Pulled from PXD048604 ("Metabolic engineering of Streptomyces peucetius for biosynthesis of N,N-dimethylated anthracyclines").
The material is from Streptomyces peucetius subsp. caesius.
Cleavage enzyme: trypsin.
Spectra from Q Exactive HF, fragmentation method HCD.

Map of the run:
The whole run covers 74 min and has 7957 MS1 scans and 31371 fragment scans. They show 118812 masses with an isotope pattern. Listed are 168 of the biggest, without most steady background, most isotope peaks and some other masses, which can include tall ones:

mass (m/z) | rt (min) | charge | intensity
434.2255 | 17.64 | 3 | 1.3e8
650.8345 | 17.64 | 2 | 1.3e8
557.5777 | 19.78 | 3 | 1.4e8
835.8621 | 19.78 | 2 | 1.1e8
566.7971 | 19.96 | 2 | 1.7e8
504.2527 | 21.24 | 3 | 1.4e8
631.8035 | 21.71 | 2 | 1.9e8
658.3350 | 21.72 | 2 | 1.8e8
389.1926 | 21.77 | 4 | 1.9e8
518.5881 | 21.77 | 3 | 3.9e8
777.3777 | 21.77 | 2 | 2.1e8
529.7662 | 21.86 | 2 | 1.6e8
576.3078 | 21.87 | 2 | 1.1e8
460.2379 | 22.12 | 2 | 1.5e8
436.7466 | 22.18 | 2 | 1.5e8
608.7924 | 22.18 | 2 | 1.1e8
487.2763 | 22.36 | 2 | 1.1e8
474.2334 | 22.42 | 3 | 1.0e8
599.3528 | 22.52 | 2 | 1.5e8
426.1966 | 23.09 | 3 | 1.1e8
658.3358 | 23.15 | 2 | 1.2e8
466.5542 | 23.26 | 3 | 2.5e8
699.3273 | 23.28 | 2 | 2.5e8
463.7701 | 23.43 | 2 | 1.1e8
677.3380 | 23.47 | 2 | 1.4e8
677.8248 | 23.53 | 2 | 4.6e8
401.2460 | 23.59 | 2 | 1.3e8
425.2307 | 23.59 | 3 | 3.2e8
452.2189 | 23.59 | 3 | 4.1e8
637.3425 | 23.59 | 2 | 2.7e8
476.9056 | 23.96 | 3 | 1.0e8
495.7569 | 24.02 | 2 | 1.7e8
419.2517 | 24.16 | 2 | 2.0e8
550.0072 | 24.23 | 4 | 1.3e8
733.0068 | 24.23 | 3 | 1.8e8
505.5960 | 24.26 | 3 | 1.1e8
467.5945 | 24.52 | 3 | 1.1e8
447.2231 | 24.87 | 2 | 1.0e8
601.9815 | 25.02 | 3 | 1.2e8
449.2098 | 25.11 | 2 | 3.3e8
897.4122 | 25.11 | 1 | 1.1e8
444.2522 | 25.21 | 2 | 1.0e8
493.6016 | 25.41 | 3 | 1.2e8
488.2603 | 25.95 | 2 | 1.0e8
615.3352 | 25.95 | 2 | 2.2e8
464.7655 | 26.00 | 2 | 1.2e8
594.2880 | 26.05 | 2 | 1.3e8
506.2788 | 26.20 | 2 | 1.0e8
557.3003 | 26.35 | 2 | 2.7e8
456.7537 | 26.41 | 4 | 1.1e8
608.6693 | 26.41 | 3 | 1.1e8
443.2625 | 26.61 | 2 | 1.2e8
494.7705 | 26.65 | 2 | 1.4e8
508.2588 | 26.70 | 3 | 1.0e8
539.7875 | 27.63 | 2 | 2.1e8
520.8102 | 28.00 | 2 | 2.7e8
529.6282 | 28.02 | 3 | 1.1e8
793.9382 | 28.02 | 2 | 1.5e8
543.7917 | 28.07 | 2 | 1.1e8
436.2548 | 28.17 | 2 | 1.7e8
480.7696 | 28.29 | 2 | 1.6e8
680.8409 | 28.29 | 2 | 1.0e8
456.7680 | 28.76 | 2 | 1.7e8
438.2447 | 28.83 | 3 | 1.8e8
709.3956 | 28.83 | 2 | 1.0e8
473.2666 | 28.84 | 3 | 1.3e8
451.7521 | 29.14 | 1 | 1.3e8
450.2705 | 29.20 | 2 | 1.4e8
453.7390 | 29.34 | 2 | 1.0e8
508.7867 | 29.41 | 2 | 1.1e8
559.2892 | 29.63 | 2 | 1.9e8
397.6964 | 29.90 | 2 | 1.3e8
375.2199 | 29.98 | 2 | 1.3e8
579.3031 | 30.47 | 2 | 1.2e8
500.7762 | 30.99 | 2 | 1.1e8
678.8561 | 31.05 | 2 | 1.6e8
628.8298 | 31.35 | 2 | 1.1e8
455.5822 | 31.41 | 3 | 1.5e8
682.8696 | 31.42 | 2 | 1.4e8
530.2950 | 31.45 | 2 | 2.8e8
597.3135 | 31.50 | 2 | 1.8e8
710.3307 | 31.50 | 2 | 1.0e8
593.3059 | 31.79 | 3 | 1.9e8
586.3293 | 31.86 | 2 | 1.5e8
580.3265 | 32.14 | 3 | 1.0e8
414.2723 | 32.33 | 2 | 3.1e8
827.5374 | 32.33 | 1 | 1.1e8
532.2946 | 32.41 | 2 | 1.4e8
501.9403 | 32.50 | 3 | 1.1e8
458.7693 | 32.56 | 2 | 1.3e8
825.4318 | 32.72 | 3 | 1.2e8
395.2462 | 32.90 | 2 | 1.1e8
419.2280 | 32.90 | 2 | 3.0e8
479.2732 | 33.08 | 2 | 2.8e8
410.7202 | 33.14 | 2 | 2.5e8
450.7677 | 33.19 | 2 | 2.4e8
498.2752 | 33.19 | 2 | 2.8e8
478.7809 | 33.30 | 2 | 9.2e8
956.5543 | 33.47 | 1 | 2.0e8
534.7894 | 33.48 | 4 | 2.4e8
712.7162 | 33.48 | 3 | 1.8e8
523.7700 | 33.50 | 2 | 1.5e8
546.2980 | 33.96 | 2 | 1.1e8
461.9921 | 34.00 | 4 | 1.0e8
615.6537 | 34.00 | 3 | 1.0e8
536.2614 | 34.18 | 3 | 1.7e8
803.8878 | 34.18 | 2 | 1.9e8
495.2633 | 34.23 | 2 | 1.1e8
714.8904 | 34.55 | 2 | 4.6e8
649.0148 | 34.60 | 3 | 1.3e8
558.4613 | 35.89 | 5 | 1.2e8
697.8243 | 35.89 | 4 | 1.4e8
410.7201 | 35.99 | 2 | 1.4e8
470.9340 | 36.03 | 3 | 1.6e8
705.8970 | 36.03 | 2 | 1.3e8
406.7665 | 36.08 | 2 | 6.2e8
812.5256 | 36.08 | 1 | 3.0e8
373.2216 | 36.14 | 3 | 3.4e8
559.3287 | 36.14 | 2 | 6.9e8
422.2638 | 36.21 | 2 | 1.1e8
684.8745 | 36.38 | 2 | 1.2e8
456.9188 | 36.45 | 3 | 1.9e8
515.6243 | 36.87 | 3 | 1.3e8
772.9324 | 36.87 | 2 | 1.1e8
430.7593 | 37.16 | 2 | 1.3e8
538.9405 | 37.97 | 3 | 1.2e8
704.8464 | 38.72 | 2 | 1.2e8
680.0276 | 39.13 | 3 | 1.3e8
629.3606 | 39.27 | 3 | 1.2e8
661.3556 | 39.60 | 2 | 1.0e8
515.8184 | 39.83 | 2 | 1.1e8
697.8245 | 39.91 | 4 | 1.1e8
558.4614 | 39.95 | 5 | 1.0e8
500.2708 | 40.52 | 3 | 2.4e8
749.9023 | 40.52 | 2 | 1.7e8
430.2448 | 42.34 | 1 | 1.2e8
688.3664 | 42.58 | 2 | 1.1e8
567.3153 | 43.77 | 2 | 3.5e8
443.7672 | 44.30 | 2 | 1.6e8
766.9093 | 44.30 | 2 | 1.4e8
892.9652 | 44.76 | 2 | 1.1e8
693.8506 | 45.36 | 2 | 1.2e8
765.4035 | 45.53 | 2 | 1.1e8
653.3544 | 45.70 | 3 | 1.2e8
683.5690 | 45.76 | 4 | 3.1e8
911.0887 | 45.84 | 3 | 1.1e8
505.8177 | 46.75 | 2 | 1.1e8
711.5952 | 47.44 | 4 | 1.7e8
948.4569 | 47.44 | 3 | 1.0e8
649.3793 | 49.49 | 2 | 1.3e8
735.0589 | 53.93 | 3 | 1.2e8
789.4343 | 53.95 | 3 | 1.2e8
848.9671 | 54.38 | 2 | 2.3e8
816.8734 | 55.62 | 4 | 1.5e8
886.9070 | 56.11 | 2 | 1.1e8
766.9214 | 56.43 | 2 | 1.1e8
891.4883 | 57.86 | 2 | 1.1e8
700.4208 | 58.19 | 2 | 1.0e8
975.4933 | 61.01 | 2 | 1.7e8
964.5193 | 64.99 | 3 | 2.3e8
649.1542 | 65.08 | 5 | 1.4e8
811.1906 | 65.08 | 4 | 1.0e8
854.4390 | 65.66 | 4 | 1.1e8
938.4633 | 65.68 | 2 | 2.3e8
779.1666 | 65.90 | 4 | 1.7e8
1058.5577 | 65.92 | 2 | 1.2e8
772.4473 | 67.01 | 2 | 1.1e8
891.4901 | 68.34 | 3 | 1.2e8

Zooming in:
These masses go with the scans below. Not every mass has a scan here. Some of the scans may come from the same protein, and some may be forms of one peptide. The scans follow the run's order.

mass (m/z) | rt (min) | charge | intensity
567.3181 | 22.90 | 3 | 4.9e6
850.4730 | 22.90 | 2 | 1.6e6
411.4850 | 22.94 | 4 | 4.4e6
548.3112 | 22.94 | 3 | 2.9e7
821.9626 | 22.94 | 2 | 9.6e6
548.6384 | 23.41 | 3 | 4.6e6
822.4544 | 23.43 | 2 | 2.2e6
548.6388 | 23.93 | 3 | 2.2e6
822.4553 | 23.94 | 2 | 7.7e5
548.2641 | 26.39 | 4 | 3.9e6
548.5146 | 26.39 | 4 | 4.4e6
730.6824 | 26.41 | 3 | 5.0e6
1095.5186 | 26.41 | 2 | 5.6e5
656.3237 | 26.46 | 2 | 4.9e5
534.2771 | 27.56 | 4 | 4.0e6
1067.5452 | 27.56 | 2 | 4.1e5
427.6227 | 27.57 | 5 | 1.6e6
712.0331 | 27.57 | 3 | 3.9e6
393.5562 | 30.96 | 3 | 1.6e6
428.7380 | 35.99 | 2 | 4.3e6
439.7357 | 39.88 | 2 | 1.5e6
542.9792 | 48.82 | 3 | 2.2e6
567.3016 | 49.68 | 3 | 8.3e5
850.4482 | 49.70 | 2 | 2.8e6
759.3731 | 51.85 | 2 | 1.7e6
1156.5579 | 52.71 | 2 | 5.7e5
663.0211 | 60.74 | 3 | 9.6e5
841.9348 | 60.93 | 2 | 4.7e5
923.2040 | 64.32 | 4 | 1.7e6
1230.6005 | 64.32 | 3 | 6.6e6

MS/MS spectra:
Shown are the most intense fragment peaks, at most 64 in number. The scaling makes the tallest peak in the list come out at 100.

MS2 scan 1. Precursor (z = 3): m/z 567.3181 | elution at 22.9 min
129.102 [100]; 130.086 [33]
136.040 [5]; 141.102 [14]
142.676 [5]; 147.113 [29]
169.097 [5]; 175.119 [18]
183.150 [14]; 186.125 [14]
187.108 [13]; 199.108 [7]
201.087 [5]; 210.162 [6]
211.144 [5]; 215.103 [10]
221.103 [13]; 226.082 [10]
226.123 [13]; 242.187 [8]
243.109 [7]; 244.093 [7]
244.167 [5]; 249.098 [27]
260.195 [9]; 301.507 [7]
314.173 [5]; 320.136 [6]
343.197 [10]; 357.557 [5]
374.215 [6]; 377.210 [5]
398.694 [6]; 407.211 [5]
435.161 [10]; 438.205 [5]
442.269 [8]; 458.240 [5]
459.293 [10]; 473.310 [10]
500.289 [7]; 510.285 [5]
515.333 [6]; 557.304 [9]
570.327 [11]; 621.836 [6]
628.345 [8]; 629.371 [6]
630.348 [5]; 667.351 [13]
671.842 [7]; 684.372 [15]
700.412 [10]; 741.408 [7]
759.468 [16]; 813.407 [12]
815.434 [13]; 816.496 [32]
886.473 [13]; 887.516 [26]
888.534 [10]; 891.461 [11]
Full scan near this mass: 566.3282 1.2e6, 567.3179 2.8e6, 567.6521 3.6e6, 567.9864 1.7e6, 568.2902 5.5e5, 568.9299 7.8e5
What it could be: {"KVDVQNEAGTK(+57.02)NVIK": "likely, 70%", "something unlisted": "long shot, 30%"}
Annotated peaks:
ion	m/z
y1-H2O	129.102
y1-NH3	130.086
y1	147.113
b2-H2O	210.162
b2-NH3	211.144
y2-H2O	242.187
y2	260.195
int(VDV)	314.173
b3	343.197
b7-NH3^2+	398.694
b7^2+	407.211
b4	442.269
int(GTK(+57.02)N)	458.240
y4	473.310
y10-NH3^2+	557.304
b5	570.327
b6-NH3	667.351
b6	684.372
y6	759.468
b7	813.407
y7	816.496
y8	887.516

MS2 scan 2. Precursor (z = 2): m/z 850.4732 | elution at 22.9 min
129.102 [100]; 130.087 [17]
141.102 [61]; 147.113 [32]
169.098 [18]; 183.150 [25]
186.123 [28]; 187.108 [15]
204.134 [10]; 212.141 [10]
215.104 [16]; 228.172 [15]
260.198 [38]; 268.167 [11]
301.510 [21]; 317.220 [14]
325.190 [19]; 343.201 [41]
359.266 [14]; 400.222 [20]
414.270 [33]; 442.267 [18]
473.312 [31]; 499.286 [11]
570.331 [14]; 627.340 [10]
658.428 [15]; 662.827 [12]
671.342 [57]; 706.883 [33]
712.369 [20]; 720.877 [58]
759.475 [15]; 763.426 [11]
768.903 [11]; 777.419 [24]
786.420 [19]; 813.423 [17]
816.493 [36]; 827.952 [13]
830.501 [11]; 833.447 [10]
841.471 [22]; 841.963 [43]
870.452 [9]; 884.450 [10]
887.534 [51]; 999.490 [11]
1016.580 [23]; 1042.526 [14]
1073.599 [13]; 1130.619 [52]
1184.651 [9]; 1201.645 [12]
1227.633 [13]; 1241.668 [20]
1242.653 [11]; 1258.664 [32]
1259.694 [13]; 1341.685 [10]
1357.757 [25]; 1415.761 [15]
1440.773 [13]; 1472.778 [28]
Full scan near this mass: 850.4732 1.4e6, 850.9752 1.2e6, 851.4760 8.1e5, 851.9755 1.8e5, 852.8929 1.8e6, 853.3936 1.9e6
What it could be: {"KVDVQNEAGTK(+57.02)NVIK": "very likely, 90%"}
Annotated peaks:
ion	m/z
y1-H2O	129.102
y1-NH3	130.087
y1	147.113
int(VD-CO)	187.108
int(VD)	215.104
b2	228.172
y2	260.198
b3-H2O	325.190
b3	343.201
y3	359.266
a4	414.270
b4	442.267
y4	473.312
b5	570.331
y5	658.428
b12-NH3^2+	662.827
b12^2+	671.342
b13-NH3^2+	712.369
b13^2+	720.877
y6	759.475
b14-NH3^2+	768.903
b14^2+	777.419
y14^2+	786.420
b7	813.423
y7	816.493
prec-H2O^2+	841.471
prec-NH3^2+	841.963
b8	884.450
y8	887.534
y9	1016.580
b10	1042.526
y10	1130.619
b11	1227.633
y11-NH3	1241.668
y11	1258.664
b12	1341.685
y12	1357.757
b13	1440.773
y13	1472.778

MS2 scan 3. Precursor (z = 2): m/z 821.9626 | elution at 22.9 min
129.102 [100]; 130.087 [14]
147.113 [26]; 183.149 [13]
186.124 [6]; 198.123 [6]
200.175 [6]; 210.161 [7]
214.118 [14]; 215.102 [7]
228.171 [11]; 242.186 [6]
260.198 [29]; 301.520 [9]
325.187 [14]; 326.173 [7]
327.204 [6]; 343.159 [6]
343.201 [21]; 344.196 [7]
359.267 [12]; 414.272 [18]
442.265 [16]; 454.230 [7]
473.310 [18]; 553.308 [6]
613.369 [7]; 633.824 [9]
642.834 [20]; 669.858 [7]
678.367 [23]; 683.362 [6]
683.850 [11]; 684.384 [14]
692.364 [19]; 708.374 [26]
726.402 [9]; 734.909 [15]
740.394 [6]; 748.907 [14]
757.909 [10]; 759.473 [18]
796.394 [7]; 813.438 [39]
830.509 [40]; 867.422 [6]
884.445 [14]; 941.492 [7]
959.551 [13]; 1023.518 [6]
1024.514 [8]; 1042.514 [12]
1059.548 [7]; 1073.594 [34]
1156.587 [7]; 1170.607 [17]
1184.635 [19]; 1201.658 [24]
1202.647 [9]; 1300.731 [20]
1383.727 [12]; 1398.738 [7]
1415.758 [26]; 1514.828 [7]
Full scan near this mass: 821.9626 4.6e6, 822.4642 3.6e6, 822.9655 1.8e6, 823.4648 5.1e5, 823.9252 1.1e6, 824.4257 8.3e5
Compared with scan 2, this peptide measures about 57.02 Da lighter. The peaks in common include scan 2's b3, b4, b8, b10, y1, y2, y3 and y4. Shifted by that mass, divided by the ion's charge: scan 2's b11 to 1170.607, b12^2+ to 642.834, b13 to 1383.727, b13^2+ to 692.364, b14^2+ to 748.907.
What it could be: {"KVDVQNEAGTKNVIK": "near certain, 99%"}
Annotated peaks:
ion	m/z
y1-H2O	129.102
y1-NH3	130.087
y1	147.113
int(NV-CO)	186.124
a2	200.175
b2-H2O	210.161
int(NV)	214.118
int(VD)	215.102
b2	228.171
y2-H2O	242.186
y2	260.198
b3-H2O	325.187
b3-NH3	326.173
int(NVI)	327.204
int(DVQ)	343.159
b3	343.201
int(TKN)	344.196
y3	359.267
a4	414.272
b4	442.265
y4	473.310
b5-NH3	553.308
b12-H2O^2+	633.824
b12^2+	642.834
b13-H2O^2+	683.362
b13-NH3^2+	683.850
b13^2+	692.364
y13^2+	708.374
b14-NH3^2+	740.394
b14^2+	748.907
y14^2+	757.909
y7	759.473
b7-NH3	796.394
prec-NH3^2+	813.438
y8	830.509
b8-NH3	867.422
b8	884.445
y9	959.551
b10-H2O	1024.514
b10	1042.514
y10	1073.594
b11	1170.607
y11-NH3	1184.635
y11	1201.658
y12	1300.731
b13	1383.727
y13-NH3	1398.738
y13	1415.758
y14	1514.828

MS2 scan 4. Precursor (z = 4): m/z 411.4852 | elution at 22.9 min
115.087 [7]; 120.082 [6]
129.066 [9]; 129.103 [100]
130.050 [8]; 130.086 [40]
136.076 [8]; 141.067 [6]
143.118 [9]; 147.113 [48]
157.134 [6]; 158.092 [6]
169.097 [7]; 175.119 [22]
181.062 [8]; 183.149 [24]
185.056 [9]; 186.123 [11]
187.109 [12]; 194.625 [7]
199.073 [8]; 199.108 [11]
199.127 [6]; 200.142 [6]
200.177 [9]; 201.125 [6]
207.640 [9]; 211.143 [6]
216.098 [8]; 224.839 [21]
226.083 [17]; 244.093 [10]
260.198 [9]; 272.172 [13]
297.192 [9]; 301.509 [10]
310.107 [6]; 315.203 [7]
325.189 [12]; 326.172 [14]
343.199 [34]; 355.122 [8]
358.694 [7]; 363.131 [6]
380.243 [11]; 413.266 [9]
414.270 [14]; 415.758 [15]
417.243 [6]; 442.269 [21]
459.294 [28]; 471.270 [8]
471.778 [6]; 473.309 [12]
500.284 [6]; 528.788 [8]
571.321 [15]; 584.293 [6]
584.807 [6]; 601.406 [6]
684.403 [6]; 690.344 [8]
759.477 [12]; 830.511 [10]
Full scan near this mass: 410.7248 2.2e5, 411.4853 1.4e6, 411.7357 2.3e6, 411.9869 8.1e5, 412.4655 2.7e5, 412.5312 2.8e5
Same neutral mass as scan 3, at another charge and at about the same time. The peaks in common include that scan's b3, b4, y1, y2, y4, y7 and y8.
What it could be: {"KVDVQNEAGTKNVIK": "near certain, 99%"}
Annotated peaks:
ion	m/z
y1-H2O	129.103
y1-NH3	130.086
y1	147.113
a2	200.177
b2-NH3	211.143
y2	260.198
a3	315.203
b3-H2O	325.189
b3-NH3	326.172
b3	343.199
y7^2+	380.243
a4	414.270
y8^2+	415.758
b4	442.269
y9-H2O^2+	471.270
y4	473.309
y10-NH3^2+	528.788
y5	601.406
y7	759.477
y8	830.511

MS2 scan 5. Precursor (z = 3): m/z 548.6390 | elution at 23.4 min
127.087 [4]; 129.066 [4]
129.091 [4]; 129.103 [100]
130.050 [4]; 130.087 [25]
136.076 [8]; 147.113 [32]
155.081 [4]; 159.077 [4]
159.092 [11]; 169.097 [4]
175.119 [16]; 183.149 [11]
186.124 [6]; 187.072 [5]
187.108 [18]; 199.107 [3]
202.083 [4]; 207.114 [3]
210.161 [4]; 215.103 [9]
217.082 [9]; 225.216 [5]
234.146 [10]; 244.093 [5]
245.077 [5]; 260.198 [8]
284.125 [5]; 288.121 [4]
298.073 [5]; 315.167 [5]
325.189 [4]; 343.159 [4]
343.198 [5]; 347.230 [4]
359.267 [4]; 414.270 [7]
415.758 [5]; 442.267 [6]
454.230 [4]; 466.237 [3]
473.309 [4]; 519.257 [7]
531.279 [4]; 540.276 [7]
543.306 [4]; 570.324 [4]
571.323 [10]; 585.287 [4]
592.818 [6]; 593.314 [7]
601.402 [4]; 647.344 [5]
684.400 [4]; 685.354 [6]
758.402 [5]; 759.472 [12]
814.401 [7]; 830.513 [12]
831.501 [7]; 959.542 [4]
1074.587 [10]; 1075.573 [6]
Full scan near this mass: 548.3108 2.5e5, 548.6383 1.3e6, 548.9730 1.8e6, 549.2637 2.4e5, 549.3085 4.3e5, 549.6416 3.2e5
Compared with scan 4, the neutral mass is about 0.98 Da heavier. The peaks in common include that scan's b4, y1, y2, y4, y5, y7, y8 and y8^2+.
What it could be: {"KVDVQN(+0.98)EAGTKNVIK": "near certain, 99%"}
Annotated peaks:
ion	m/z
y1-H2O	129.103
y1-NH3	130.087
y1	147.113
b2-H2O	210.161
y2	260.198
b3-H2O	325.189
b3	343.198
y3	359.267
a4	414.270
y8^2+	415.758
b4	442.267
y4	473.309
b5	570.324
y11-H2O^2+	592.818
y11-NH3^2+	593.314
y5	601.402
b6	685.354
y14^2+	758.402
y7	759.472
b7	814.401
y8	830.513
y9	959.542
y10	1074.587

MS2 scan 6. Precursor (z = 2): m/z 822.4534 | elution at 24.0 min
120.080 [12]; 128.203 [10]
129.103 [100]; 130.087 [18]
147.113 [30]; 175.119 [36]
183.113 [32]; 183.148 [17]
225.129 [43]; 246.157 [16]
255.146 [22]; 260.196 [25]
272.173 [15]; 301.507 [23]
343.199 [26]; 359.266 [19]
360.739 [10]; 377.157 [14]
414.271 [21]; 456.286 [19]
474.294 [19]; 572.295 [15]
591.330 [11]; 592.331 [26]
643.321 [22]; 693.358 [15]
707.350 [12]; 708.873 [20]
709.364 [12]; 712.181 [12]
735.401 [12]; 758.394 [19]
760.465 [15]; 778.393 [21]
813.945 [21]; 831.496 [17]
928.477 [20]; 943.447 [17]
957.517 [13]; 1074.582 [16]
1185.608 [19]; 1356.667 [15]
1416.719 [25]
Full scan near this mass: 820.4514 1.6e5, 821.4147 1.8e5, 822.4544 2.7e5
The same neutral mass as scan 5, in a different charge state. A modification may sit on another residue here, which would move the fragments between the two sites. The peaks in common include that scan's b3, y1, y2, y3, y10 and y14^2+.
What it could be: {"KVDVQNEAGTKN(+0.98)VIK": "near certain, 99%"}
Annotated peaks:
ion	m/z
y1-H2O	129.103
y1-NH3	130.087
y1	147.113
y2	260.196
b3	343.199
y3	359.266
y4	474.294
b12^2+	643.321
y13^2+	708.873
y14^2+	758.394
y7	760.465
prec-NH3^2+	813.945
y8	831.496
y10	1074.582
y11-NH3	1185.608
y13	1416.719

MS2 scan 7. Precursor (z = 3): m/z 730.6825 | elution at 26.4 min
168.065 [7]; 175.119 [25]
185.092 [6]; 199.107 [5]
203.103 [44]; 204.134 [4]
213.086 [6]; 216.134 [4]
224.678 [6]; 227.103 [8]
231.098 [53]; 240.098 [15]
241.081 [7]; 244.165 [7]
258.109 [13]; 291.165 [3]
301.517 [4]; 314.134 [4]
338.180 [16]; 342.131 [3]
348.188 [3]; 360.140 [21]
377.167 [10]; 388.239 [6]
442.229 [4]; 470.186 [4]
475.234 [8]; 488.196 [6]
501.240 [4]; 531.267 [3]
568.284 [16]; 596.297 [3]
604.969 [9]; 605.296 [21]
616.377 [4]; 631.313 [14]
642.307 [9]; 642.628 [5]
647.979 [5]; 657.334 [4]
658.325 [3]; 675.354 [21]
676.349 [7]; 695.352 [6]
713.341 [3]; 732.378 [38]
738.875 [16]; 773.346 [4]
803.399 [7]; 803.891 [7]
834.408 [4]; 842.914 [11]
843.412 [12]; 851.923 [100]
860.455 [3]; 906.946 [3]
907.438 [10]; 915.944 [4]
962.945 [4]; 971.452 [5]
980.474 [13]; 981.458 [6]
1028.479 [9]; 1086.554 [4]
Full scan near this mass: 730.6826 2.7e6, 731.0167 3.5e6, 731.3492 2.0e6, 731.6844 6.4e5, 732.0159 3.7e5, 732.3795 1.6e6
What it could be: {"TEEQPESKAETAVDSAEGRR": "near certain, 99%"}
Annotated peaks:
ion	m/z
y1	175.119
int(PE-CO)	199.107
a2	203.103
b2-H2O	213.086
int(SK)	216.134
int(PE)	227.103
b2	231.098
int(EQ-H2O)	240.098
int(EQ)	258.109
int(PES)	314.134
y6^2+	338.180
b3-H2O	342.131
b3	360.140
y3	388.239
int(PESK)	442.229
b4-H2O	470.186
b4	488.196
y10^2+	531.267
y12^2+	631.313
int(PESKAE)	642.307
y6-NH3	658.325
y6	675.354
y13^2+	695.352
y14^2+	738.875
y15^2+	803.399
y16-H2O^2+	842.914
y16-NH3^2+	843.412
y16^2+	851.923
y17-H2O^2+	906.946
y17-NH3^2+	907.438
y17^2+	915.944
y18^2+	980.474

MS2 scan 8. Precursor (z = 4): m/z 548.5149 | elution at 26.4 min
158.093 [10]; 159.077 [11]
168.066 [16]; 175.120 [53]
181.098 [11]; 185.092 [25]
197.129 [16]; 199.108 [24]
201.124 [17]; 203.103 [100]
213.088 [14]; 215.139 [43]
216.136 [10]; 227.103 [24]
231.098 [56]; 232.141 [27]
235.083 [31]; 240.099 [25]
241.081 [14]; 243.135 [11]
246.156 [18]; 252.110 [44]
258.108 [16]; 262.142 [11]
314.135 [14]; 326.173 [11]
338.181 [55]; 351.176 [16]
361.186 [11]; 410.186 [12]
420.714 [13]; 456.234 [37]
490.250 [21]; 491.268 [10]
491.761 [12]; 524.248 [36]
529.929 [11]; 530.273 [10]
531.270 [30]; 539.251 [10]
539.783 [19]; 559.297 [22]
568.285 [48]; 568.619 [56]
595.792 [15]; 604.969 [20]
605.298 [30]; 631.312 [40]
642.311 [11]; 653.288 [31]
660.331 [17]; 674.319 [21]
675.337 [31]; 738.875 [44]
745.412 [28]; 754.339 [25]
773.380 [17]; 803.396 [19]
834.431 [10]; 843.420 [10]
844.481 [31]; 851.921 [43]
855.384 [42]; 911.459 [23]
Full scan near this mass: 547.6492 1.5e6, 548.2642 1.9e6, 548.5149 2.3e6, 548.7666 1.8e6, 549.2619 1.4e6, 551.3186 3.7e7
What it could be: {"TEEQPESKAETAVDSAEGRR with an M+1 precursor": "very likely, 90%"}
Annotated peaks:
ion	m/z
y1-NH3	158.093
y1	175.120
a2	203.103
b2-H2O	213.088
b2	231.098
int(AEG-H2O)	240.099
int(AEG)	258.108
int(PES)	314.135
y6^2+	338.181
y10^2+	531.270
y16^3+	568.285
y16^3+ isotope	568.619
y11^2+	595.792
y12^2+	631.312
int(PESKAE)	642.311
y14^2+	738.875
y15^2+	803.396
y16^2+	851.921

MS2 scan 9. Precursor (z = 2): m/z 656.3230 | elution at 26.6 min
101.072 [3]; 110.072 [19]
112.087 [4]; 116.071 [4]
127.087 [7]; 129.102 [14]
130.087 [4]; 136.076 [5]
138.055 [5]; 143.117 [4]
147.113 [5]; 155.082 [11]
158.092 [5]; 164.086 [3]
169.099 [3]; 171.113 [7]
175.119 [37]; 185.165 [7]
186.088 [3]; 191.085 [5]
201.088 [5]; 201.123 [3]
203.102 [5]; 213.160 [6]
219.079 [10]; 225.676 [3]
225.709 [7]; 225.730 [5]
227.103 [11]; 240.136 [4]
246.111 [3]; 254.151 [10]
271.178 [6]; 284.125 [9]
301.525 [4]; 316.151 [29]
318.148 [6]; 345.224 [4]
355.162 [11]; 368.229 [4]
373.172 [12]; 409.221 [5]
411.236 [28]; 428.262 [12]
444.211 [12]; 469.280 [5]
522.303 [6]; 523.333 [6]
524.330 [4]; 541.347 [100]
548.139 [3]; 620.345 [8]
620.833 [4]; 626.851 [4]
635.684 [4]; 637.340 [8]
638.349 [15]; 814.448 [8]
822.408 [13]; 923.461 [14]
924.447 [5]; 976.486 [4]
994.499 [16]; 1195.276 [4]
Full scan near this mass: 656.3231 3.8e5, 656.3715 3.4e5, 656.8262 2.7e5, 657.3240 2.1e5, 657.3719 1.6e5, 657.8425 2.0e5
What it could be: {"VAM(+15.99)ATGQDLYAR": "near certain, 99%"}
Source protein: AIM24 family protein (OGH68_24295, A0ABY6IBN2)
Annotated peaks:
ion	m/z
imm. Q	101.072
imm. R-NH3	112.087
imm. Y	136.076
a2	143.117
y1-NH3	158.092
b2	171.113
y1	175.119
b3-CH4SO	254.151
b3	318.148
y3	409.221
y4	522.303
y5	637.340
y7	822.408
y8	923.461
y9-H2O	976.486
y9	994.499

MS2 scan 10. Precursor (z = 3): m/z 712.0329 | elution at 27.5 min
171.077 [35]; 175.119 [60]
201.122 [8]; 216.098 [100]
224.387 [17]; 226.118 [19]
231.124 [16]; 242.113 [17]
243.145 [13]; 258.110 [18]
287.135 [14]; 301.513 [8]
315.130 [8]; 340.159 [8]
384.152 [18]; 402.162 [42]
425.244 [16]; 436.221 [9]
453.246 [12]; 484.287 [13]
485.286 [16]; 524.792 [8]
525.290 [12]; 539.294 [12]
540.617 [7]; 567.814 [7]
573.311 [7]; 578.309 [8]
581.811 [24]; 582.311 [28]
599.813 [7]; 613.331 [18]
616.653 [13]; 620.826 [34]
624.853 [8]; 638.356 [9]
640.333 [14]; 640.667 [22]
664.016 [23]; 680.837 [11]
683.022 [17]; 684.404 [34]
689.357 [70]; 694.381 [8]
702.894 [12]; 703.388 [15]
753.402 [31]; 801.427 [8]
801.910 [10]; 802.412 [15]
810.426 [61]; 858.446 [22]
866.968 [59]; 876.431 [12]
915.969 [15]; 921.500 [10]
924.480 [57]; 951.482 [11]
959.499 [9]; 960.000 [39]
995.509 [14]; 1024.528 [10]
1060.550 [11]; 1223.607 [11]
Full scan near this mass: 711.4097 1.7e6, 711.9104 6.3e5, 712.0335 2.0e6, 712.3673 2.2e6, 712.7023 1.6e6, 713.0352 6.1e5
What it could be: {"SGAADINKHYTTGPNYLRR": "near certain, 99%"}
Annotated peaks:
ion	m/z
y1	175.119
b3	216.098
int(NK)	243.145
int(AAD)	258.110
b4	287.135
int(GAAD)	315.130
b5-H2O	384.152
b5	402.162
y9^2+	539.294
y10^2+	620.826
y16^3+	640.333
y16^3+ isotope	640.667
y17^3+	664.016
y11-NH3^2+	680.837
y18^3+	683.022
y11^2+	689.357
y12^2+	753.402
y13-NH3^2+	801.910
y13-NH3^2+ isotope	802.412
y13^2+	810.426
y14^2+	866.968
b9-H2O	876.431
y15-NH3^2+	915.969
y15^2+	924.480
y16-NH3^2+	951.482
y8-NH3	959.499
y16^2+	960.000
y17^2+	995.509
y9-NH3	1060.550
y10-NH3	1223.607

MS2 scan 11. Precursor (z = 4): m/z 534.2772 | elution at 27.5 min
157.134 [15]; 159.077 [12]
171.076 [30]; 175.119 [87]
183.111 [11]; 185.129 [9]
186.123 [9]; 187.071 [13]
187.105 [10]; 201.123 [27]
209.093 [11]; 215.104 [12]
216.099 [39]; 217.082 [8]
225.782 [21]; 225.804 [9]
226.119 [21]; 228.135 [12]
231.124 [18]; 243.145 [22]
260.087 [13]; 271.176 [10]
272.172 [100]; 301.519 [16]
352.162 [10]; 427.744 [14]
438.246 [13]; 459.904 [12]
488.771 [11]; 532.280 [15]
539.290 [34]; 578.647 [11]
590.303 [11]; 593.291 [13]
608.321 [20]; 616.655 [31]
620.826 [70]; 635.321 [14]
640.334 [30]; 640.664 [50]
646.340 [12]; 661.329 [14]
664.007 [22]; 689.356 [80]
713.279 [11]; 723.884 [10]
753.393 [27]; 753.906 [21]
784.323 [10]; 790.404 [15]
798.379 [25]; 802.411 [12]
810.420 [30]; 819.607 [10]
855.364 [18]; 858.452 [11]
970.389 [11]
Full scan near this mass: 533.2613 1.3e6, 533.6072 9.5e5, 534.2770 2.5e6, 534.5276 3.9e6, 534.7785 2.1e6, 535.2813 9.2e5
The same neutral mass as scan 10, in a different charge state and at about the same time. Shared peaks include scan 10's y1, y9^2+, y10^2+, y11^2+, y12^2+, y13^2+, y16^3+ and y17^3+.
What it could be: {"SGAADINKHYTTGPNYLRR": "near certain, 99%"}
Annotated peaks:
ion	m/z
int(TG)	159.077
y1	175.119
int(AD)	187.071
b3	216.099
int(IN)	228.135
int(NK)	243.145
y7^2+	438.246
y11^3+	459.904
y8^2+	488.771
y9^2+	539.290
y15^3+	616.655
y10^2+	620.826
y16^3+	640.334
y16^3+ isotope	640.664
y17^3+	664.007
y11^2+	689.356
y12^2+	753.393
y13^2+	810.420
y7-NH3	858.452

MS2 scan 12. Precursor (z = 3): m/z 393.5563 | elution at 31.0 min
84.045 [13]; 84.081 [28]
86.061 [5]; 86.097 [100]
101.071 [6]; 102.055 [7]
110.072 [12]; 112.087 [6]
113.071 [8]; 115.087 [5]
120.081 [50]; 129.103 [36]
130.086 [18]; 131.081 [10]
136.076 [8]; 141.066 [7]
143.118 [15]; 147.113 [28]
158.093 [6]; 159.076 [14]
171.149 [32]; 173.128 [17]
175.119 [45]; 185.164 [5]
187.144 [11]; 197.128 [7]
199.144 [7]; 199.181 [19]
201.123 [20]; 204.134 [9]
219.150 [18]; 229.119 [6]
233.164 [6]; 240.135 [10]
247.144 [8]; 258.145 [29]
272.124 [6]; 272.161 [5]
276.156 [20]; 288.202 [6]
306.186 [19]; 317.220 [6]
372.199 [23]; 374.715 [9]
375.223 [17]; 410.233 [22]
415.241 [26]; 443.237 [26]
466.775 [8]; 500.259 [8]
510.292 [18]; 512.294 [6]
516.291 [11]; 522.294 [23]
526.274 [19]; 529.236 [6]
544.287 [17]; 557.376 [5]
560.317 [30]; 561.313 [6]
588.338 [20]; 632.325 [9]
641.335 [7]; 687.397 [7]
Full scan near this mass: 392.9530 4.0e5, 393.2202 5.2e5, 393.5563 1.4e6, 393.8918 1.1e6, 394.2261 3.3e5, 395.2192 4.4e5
What it could be: {"RGTGATLFVEK": "near certain, 99%"}
Source protein: Dihydroxyacetone kinase subunit DhaK (dhaK, A0ABY6I3V5)
Annotated peaks:
ion	m/z
imm. E-H2O	84.045
imm. K-NH3	84.081
imm. L/I	86.097
imm. E	102.055
imm. R-NH3	112.087
imm. F	120.081
y1-H2O	129.103
y1-NH3	130.086
y1	147.113
b3^2+	158.093
y2-H2O	258.145
y2	276.156
b4	372.199
y3	375.223
a5	415.241
b5	443.237
a6	516.291
y4	522.294
b6-H2O	526.274
b6	544.287

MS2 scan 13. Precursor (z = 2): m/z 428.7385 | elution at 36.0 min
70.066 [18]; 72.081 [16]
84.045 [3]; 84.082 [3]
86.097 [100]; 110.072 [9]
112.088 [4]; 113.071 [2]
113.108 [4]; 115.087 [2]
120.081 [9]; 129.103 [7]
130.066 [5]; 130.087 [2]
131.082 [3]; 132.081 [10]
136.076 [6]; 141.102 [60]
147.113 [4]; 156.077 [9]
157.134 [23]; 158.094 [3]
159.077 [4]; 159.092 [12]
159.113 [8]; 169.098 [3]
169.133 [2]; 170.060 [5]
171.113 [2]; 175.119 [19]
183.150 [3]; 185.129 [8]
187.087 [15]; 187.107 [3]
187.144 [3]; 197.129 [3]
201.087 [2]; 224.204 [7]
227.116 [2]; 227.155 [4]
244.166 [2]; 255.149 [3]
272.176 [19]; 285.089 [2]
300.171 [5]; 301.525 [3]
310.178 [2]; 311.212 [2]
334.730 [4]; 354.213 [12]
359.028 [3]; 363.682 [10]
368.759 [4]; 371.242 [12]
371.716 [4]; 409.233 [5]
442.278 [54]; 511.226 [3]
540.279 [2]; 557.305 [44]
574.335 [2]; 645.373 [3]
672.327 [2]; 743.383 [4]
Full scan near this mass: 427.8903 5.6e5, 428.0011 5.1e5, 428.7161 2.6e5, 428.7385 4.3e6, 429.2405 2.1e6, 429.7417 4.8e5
What it could be: {"LWDAPVR": "near certain, 99%"}
Source protein: Dihydroxyacetone kinase subunit DhaK (dhaK, A0ABY6I3V5)
Annotated peaks:
ion	m/z
imm. P	70.066
imm. V	72.081
imm. L/I	86.097
imm. R-NH3	112.088
int(AP-CO)	141.102
y1-NH3	158.094
imm. W	159.092
int(AP)	169.098
int(PV-CO)	169.133
y1	175.119
int(PV)	197.129
a2	272.176
b2	300.171
y3-NH3	354.213
y6-NH3^2+	363.682
y3	371.242
y4	442.278
y5-NH3	540.279
y5	557.305
y6	743.383

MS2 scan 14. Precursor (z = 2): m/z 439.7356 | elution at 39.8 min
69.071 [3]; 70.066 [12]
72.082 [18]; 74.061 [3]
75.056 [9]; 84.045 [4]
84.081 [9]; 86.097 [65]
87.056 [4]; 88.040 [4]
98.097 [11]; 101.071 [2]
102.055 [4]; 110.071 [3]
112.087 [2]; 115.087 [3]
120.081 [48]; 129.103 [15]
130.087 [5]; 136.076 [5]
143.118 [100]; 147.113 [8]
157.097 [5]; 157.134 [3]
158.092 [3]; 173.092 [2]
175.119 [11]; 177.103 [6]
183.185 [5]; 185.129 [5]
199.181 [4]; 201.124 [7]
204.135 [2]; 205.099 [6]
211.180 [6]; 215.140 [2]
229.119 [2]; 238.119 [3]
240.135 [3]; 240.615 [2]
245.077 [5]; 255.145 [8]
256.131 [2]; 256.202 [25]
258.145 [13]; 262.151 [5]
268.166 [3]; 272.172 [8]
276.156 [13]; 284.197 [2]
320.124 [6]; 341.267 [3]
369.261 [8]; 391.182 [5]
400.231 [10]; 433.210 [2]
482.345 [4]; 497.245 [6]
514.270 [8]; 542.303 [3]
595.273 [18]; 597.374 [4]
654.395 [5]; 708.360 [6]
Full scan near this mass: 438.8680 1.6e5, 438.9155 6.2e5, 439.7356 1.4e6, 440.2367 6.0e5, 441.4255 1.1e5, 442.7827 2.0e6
What it could be: {"(+57.02)-ILGFDEK": "likely, 70%", "something unlisted": "long shot, 30%"}
Annotated peaks:
ion	m/z
imm. E-H2O	84.045
imm. K-NH3	84.081
imm. L/I	86.097
imm. D	88.040
imm. E	102.055
imm. F	120.081
y1-H2O	129.103
y1-NH3	130.087
a1	143.118
y1	147.113
int(GF-CO)	177.103
int(GF)	205.099
int(DE)	245.077
a2	256.202
y2-H2O	258.145
y2	276.156
b2	284.197
int(GFD)	320.124
y3	391.182
int(LGFD)	433.210
y5	595.273
y6	708.360

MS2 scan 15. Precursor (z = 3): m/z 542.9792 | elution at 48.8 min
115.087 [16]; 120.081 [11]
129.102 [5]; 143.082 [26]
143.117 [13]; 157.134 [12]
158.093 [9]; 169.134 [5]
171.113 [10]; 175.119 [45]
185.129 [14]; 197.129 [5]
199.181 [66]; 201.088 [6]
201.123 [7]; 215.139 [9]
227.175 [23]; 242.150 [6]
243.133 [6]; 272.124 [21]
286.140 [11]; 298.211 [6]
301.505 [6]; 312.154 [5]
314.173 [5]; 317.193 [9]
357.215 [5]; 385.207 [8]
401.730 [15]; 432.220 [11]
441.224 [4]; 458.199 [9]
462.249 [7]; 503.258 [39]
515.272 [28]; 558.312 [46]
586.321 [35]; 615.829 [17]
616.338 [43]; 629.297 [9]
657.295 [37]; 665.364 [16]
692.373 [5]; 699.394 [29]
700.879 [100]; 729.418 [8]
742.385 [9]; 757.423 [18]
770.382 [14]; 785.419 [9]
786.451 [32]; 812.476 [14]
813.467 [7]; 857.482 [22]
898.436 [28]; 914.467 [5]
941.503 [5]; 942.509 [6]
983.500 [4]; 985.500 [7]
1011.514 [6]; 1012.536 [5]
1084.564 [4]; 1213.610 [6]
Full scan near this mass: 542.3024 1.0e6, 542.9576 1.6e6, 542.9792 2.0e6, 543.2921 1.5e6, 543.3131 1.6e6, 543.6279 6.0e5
What it could be: {"IIAVDLAESRLEAAR": "near certain, 99%"}
Annotated peaks:
ion	m/z
y1-NH3	158.093
y1	175.119
a2	199.181
b2	227.175
int(EAA)	272.124
int(AVD)	286.140
b3	298.211
int(LAE)	314.173
y3	317.193
int(LEAA)	385.207
y7^2+	401.730
y10^2+	558.312
y11^2+	615.829
y12^2+	665.364
y13-NH3^2+	692.373
y13^2+	700.879
y14^2+	757.423
y7-NH3	785.419
y8-NH3	914.467
y9-NH3	985.500
y11-NH3	1213.610
Probably co-isolated: DRADQALAGLLAQER, charge 3, m/z 542.96; its peaks: y3 432.220, b4 458.199, y4 503.258, y5 616.338, b6 657.295, b7 770.382, y7 786.451, y8 857.482, b9 898.436

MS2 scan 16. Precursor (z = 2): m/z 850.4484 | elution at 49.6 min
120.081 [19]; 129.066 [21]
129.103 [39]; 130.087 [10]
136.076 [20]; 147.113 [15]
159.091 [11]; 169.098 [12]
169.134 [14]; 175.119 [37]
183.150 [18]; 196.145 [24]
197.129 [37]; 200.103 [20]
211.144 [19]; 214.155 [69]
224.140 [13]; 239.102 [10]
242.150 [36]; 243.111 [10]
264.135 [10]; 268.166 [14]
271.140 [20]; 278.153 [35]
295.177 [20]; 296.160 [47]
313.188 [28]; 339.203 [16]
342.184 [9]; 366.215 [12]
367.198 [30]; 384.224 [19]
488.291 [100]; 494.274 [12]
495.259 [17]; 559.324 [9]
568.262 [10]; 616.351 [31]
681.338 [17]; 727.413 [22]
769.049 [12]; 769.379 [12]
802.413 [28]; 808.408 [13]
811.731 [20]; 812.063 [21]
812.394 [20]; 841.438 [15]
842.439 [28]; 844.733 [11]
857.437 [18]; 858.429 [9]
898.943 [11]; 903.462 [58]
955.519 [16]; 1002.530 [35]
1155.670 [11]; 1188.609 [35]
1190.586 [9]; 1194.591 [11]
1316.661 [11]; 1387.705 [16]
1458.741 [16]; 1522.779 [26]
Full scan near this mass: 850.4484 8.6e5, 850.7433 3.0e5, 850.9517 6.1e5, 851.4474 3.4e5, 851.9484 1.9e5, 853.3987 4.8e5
What it could be: {"QIAAQWVTGEGAPIMK": "near certain, 99%"}
Source protein: AIM24 family protein (OGH68_24295, A0ABY6IBN2)
Annotated peaks:
ion	m/z
int(GA)	129.066
y1-H2O	129.103
y1-NH3	130.087
y1	147.113
imm. W	159.091
int(AP)	169.098
int(PI-CO)	183.150
int(AQ)	200.103
int(PI)	211.144
a2	214.155
b2-H2O	224.140
b2	242.150
int(AAQ)	271.140
y2	278.153
b3-H2O	295.177
b3-NH3	296.160
b3	313.188
int(GAPI)	339.203
int(PIM)	342.184
b4-H2O	366.215
b4-NH3	367.198
b4	384.224
y4	488.291
b5-H2O	494.274
b5-NH3	495.259
y5	559.324
y6	616.351
b6-NH3	681.338
y8	802.413
prec-H2O^2+	841.438
y9	903.462
y10	1002.530
y11	1188.609
b12-H2O	1194.591
y12	1316.661
y13	1387.705
y14	1458.741

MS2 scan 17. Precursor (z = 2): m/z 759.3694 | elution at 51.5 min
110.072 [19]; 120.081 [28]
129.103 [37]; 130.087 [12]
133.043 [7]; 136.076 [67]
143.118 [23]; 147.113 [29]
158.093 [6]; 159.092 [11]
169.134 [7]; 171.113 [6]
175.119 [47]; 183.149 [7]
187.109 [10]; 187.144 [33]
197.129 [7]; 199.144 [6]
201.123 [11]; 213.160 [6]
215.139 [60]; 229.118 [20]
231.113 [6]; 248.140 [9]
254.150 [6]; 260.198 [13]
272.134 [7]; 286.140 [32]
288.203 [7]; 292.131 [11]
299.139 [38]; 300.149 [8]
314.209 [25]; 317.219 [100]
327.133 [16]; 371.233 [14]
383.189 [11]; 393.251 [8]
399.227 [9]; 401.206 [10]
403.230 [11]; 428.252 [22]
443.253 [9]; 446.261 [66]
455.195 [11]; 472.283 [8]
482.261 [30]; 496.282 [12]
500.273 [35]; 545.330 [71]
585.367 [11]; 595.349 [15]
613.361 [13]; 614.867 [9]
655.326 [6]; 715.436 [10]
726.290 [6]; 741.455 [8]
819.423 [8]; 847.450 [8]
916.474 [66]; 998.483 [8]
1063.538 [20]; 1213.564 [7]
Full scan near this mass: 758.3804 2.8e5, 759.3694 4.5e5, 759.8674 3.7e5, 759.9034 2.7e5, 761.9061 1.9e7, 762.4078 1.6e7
What it could be: {"YYQFPSTLDIDR": "near certain, 99%"}
Annotated peaks:
ion	m/z
imm. F	120.081
imm. Y	136.076
y1-NH3	158.093
y1	175.119
y2-H2O	272.134
int(PST)	286.140
a2	299.139
b2	327.133
int(PSTL)	399.227
y7-H2O^2+	401.206
y3	403.230
int(TLDI)	443.253
b3	455.195
y7	819.423
y8	916.474
y9	1063.538

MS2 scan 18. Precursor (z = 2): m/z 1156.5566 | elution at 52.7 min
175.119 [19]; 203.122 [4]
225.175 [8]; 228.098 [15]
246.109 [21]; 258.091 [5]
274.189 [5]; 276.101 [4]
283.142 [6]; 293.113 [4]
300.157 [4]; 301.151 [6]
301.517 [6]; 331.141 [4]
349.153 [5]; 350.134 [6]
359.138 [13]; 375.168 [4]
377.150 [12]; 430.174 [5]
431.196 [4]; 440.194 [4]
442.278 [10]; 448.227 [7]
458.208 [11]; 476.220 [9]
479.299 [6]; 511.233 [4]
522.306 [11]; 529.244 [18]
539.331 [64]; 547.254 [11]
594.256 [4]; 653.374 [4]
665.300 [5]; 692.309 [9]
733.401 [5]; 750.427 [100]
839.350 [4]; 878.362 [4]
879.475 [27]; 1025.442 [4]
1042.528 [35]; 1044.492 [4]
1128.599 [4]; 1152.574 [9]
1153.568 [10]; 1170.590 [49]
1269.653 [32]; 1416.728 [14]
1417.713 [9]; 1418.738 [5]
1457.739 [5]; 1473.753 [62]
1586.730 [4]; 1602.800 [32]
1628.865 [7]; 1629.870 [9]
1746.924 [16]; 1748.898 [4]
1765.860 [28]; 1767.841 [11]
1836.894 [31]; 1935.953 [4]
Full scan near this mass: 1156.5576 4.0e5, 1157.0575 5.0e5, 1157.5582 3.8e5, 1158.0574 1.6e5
What it could be: {"TGSMVAYEGFVQYEPNPPAVR": "near certain, 99%"}
Source protein: AIM24 family protein (OGH68_24295, A0ABY6IBN2)
Annotated peaks:
ion	m/z
y1	175.119
b3-H2O	228.098
b3	246.109
int(GSM-H2O)	258.091
y2	274.189
int(GSM)	276.101
int(YE)	293.113
a4	349.153
int(YEG)	350.134
b4-H2O	359.138
int(GSMV)	375.168
b4	377.150
y4	442.278
b5-H2O	458.208
b5	476.220
y5-NH3	522.306
b6-H2O	529.244
y5	539.331
b6	547.254
y6	653.374
b7-H2O	692.309
y7-NH3	733.401
y7	750.427
b9-H2O	878.362
y8	879.475
b10-H2O	1025.442
y9	1042.528
y10-H2O	1152.574
y10-NH3	1153.568
y10	1170.590
y11	1269.653
y12	1416.728
y13	1473.753
y14	1602.800
y15	1765.860
y16	1836.894
y17	1935.953

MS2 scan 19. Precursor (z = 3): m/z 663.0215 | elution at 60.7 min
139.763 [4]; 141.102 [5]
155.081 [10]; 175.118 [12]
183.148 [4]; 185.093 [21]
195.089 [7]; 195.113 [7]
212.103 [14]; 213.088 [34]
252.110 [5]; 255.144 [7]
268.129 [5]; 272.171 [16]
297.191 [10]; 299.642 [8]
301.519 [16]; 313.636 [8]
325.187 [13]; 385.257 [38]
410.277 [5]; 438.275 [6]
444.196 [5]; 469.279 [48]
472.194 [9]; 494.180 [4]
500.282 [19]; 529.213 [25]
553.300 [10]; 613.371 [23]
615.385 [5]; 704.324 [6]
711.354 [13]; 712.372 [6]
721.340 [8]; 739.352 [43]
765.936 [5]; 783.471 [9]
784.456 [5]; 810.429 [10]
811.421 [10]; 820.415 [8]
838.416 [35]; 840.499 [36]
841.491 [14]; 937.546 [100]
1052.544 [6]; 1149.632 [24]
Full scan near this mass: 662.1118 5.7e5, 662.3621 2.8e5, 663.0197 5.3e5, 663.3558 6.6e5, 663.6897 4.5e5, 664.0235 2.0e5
What it could be: {"GHGGYGPLVPDPGGLLDLPR": "near certain, 99%"}
Annotated peaks:
ion	m/z
int(GP)	155.081
y1	175.118
int(PD-CO)	185.093
b2	195.089
int(PGG)	212.103
int(PD)	213.088
b3	252.110
y2-NH3	255.144
y2	272.171
b7^2+	313.636
int(PGGL)	325.187
y3	385.257
int(PGGLL)	438.275
a5	444.196
y9^2+	469.279
b5	472.194
y4	500.282
b6	529.213
int(PGGLLD)	553.300
y5	613.371
a8	711.354
b8-H2O	721.340
b8	739.352
y7	783.471
a9	810.429
b9-H2O	820.415
b9	838.416
y8	840.499
y9	937.546
y11	1149.632

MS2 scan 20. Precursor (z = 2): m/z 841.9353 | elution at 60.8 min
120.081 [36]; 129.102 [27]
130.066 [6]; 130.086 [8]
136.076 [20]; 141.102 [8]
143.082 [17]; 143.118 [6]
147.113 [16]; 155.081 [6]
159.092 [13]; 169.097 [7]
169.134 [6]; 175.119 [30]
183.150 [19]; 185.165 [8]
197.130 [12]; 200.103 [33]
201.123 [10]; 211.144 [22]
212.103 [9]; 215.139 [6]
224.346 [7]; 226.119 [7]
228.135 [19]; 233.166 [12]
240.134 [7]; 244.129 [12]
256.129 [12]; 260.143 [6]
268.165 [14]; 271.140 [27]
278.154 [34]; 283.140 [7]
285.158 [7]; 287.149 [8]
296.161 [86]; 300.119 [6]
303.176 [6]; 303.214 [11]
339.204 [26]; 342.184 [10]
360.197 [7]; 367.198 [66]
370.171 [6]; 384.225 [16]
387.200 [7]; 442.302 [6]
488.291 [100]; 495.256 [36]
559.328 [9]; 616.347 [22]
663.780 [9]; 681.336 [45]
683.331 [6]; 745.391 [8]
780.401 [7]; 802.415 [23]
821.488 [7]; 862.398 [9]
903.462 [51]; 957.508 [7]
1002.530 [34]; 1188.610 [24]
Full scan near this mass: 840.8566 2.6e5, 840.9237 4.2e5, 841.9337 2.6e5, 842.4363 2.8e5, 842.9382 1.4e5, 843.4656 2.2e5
Against scan 16, this peptide measures about 17.03 Da lighter. Recurring here: scan 16's y2, y4, y5, y6, y8, y9, y10 and y11. Shifted by that mass: that scan's b3 to 296.161, b4 to 367.198.
What it could be: {"(-17.03)-QIAAQWVTGEGAPIMK": "near certain, 99%"}
Source protein: AIM24 family protein (OGH68_24295, A0ABY6IBN2)
Annotated peaks:
ion	m/z
y1-H2O	129.102
y1-NH3	130.086
int(AP-CO)	141.102
int(AA)	143.082
y1	147.113
imm. W	159.092
int(AP)	169.097
int(PI-CO)	183.150
a2	197.130
int(AQ)	200.103
int(VT)	201.123
int(PI)	211.144
int(GAP)	226.119
y2-H2O	260.143
a3	268.165
int(AAQ)	271.140
y2	278.154
b3	296.161
a4	339.204
int(PIM)	342.184
b4	367.198
int(IAAQ)	384.225
int(WVT)	387.200
y4	488.291
b5	495.256
y5	559.328
y6	616.347
b6	681.336
y7	745.391
b7	780.401
y8	802.415
y9	903.462
y10	1002.530
y11	1188.610

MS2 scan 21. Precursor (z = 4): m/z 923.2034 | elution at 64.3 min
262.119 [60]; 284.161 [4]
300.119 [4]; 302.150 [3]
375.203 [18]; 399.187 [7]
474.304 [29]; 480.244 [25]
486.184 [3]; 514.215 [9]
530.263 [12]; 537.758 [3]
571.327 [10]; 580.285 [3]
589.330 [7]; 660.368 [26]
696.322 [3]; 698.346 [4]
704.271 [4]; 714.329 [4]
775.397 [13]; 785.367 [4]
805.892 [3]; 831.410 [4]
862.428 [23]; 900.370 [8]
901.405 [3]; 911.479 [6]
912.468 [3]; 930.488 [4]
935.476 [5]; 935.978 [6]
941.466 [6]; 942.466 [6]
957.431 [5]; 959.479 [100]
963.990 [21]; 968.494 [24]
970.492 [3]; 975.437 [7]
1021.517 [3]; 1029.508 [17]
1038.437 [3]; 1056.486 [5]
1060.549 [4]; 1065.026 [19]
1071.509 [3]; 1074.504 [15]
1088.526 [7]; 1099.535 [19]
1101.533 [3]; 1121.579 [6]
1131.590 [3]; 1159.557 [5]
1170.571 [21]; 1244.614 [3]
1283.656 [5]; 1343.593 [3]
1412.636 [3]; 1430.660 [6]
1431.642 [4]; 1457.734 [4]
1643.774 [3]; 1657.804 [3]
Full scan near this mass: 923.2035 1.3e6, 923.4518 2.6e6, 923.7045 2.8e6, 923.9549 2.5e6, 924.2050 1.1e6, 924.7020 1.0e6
What it could be: {"FNLPVSDDSLADSSLAMGGRPAPFGLDPSDADTVVR": "near certain, 99%"}
Annotated peaks:
ion	m/z
b2	262.119
int(PVS)	284.161
int(DPS)	300.119
int(PFG)	302.150
b3	375.203
int(PVSD)	399.187
y4	474.304
y9^2+	480.244
int(PSDAD)	486.184
int(PVSDD)	514.215
int(PFGLD)	530.263
y10^2+	537.758
b5	571.327
y5	589.330
y6	660.368
y7	775.397
y8	862.428
y18^2+	935.476
y18^2+ isotope	935.978
y9-H2O	941.466
y9-H2O isotope	942.466
b9-H2O	957.431
y9	959.479
y19^2+	963.990
b9	975.437
y20^2+	1029.508
y21^2+	1065.026
b10-NH3	1071.509
y10	1074.504
b10	1088.526
b22^2+	1101.533
y22^2+	1121.579
b11	1159.557
y11-NH3	1170.571
y12	1244.614

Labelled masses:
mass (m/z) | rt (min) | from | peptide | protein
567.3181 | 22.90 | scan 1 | KVDVQNEAGTK(+57.02)NVIK (uncertain) | -
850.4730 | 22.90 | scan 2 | KVDVQNEAGTK(+57.02)NVIK | -
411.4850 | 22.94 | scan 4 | KVDVQNEAGTKNVIK | -
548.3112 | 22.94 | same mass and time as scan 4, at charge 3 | KVDVQNEAGTKNVIK | -
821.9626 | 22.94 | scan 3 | KVDVQNEAGTKNVIK | -
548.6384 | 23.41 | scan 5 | KVDVQN(+0.98)EAGTKNVIK | -
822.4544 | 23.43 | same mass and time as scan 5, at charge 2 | KVDVQN(+0.98)EAGTKNVIK | -
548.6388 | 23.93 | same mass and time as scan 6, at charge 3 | KVDVQNEAGTKN(+0.98)VIK | -
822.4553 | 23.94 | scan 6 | KVDVQNEAGTKN(+0.98)VIK | -
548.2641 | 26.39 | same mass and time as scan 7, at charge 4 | TEEQPESKAETAVDSAEGRR | -
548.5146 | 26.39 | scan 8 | TEEQPESKAETAVDSAEGRR with an M+1 precursor | -
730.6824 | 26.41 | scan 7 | TEEQPESKAETAVDSAEGRR | -
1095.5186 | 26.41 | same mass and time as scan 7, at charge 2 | TEEQPESKAETAVDSAEGRR | -
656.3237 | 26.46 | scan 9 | VAM(+15.99)ATGQDLYAR | AIM24 family protein (A0ABY6IBN2)
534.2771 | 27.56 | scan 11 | SGAADINKHYTTGPNYLRR | -
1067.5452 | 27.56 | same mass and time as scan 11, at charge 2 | SGAADINKHYTTGPNYLRR | -
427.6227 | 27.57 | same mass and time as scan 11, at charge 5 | SGAADINKHYTTGPNYLRR | -
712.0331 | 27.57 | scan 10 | SGAADINKHYTTGPNYLRR | -
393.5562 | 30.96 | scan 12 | RGTGATLFVEK | dhaK
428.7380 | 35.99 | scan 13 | LWDAPVR | dhaK
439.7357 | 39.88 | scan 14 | (+57.02)-ILGFDEK (uncertain) | -
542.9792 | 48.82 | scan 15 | IIAVDLAESRLEAAR | -
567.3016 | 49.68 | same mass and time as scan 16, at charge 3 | QIAAQWVTGEGAPIMK | AIM24 family protein (A0ABY6IBN2)
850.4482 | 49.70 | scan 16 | QIAAQWVTGEGAPIMK | AIM24 family protein (A0ABY6IBN2)
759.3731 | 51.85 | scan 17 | YYQFPSTLDIDR | -
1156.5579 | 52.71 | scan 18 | TGSMVAYEGFVQYEPNPPAVR | AIM24 family protein (A0ABY6IBN2)
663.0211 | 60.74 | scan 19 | GHGGYGPLVPDPGGLLDLPR | -
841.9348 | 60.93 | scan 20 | (-17.03)-QIAAQWVTGEGAPIMK | AIM24 family protein (A0ABY6IBN2)
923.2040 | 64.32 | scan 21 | FNLPVSDDSLADSSLAMGGRPAPFGLDPSDADTVVR | -
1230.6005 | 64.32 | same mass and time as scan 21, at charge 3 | FNLPVSDDSLADSSLAMGGRPAPFGLDPSDADTVVR | -

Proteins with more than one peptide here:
- Scans 9, 16, 18 and 20: 3 peptides of AIM24 family protein (OGH68_24295, A0ABY6IBN2). These scans cover residues 27-75 of its 226 residues.
- Scans 12 and 13: 2 peptides of Dihydroxyacetone kinase subunit DhaK (dhaK, A0ABY6I3V5). These scans cover residues 148-158 and 316-322 of its 330 residues.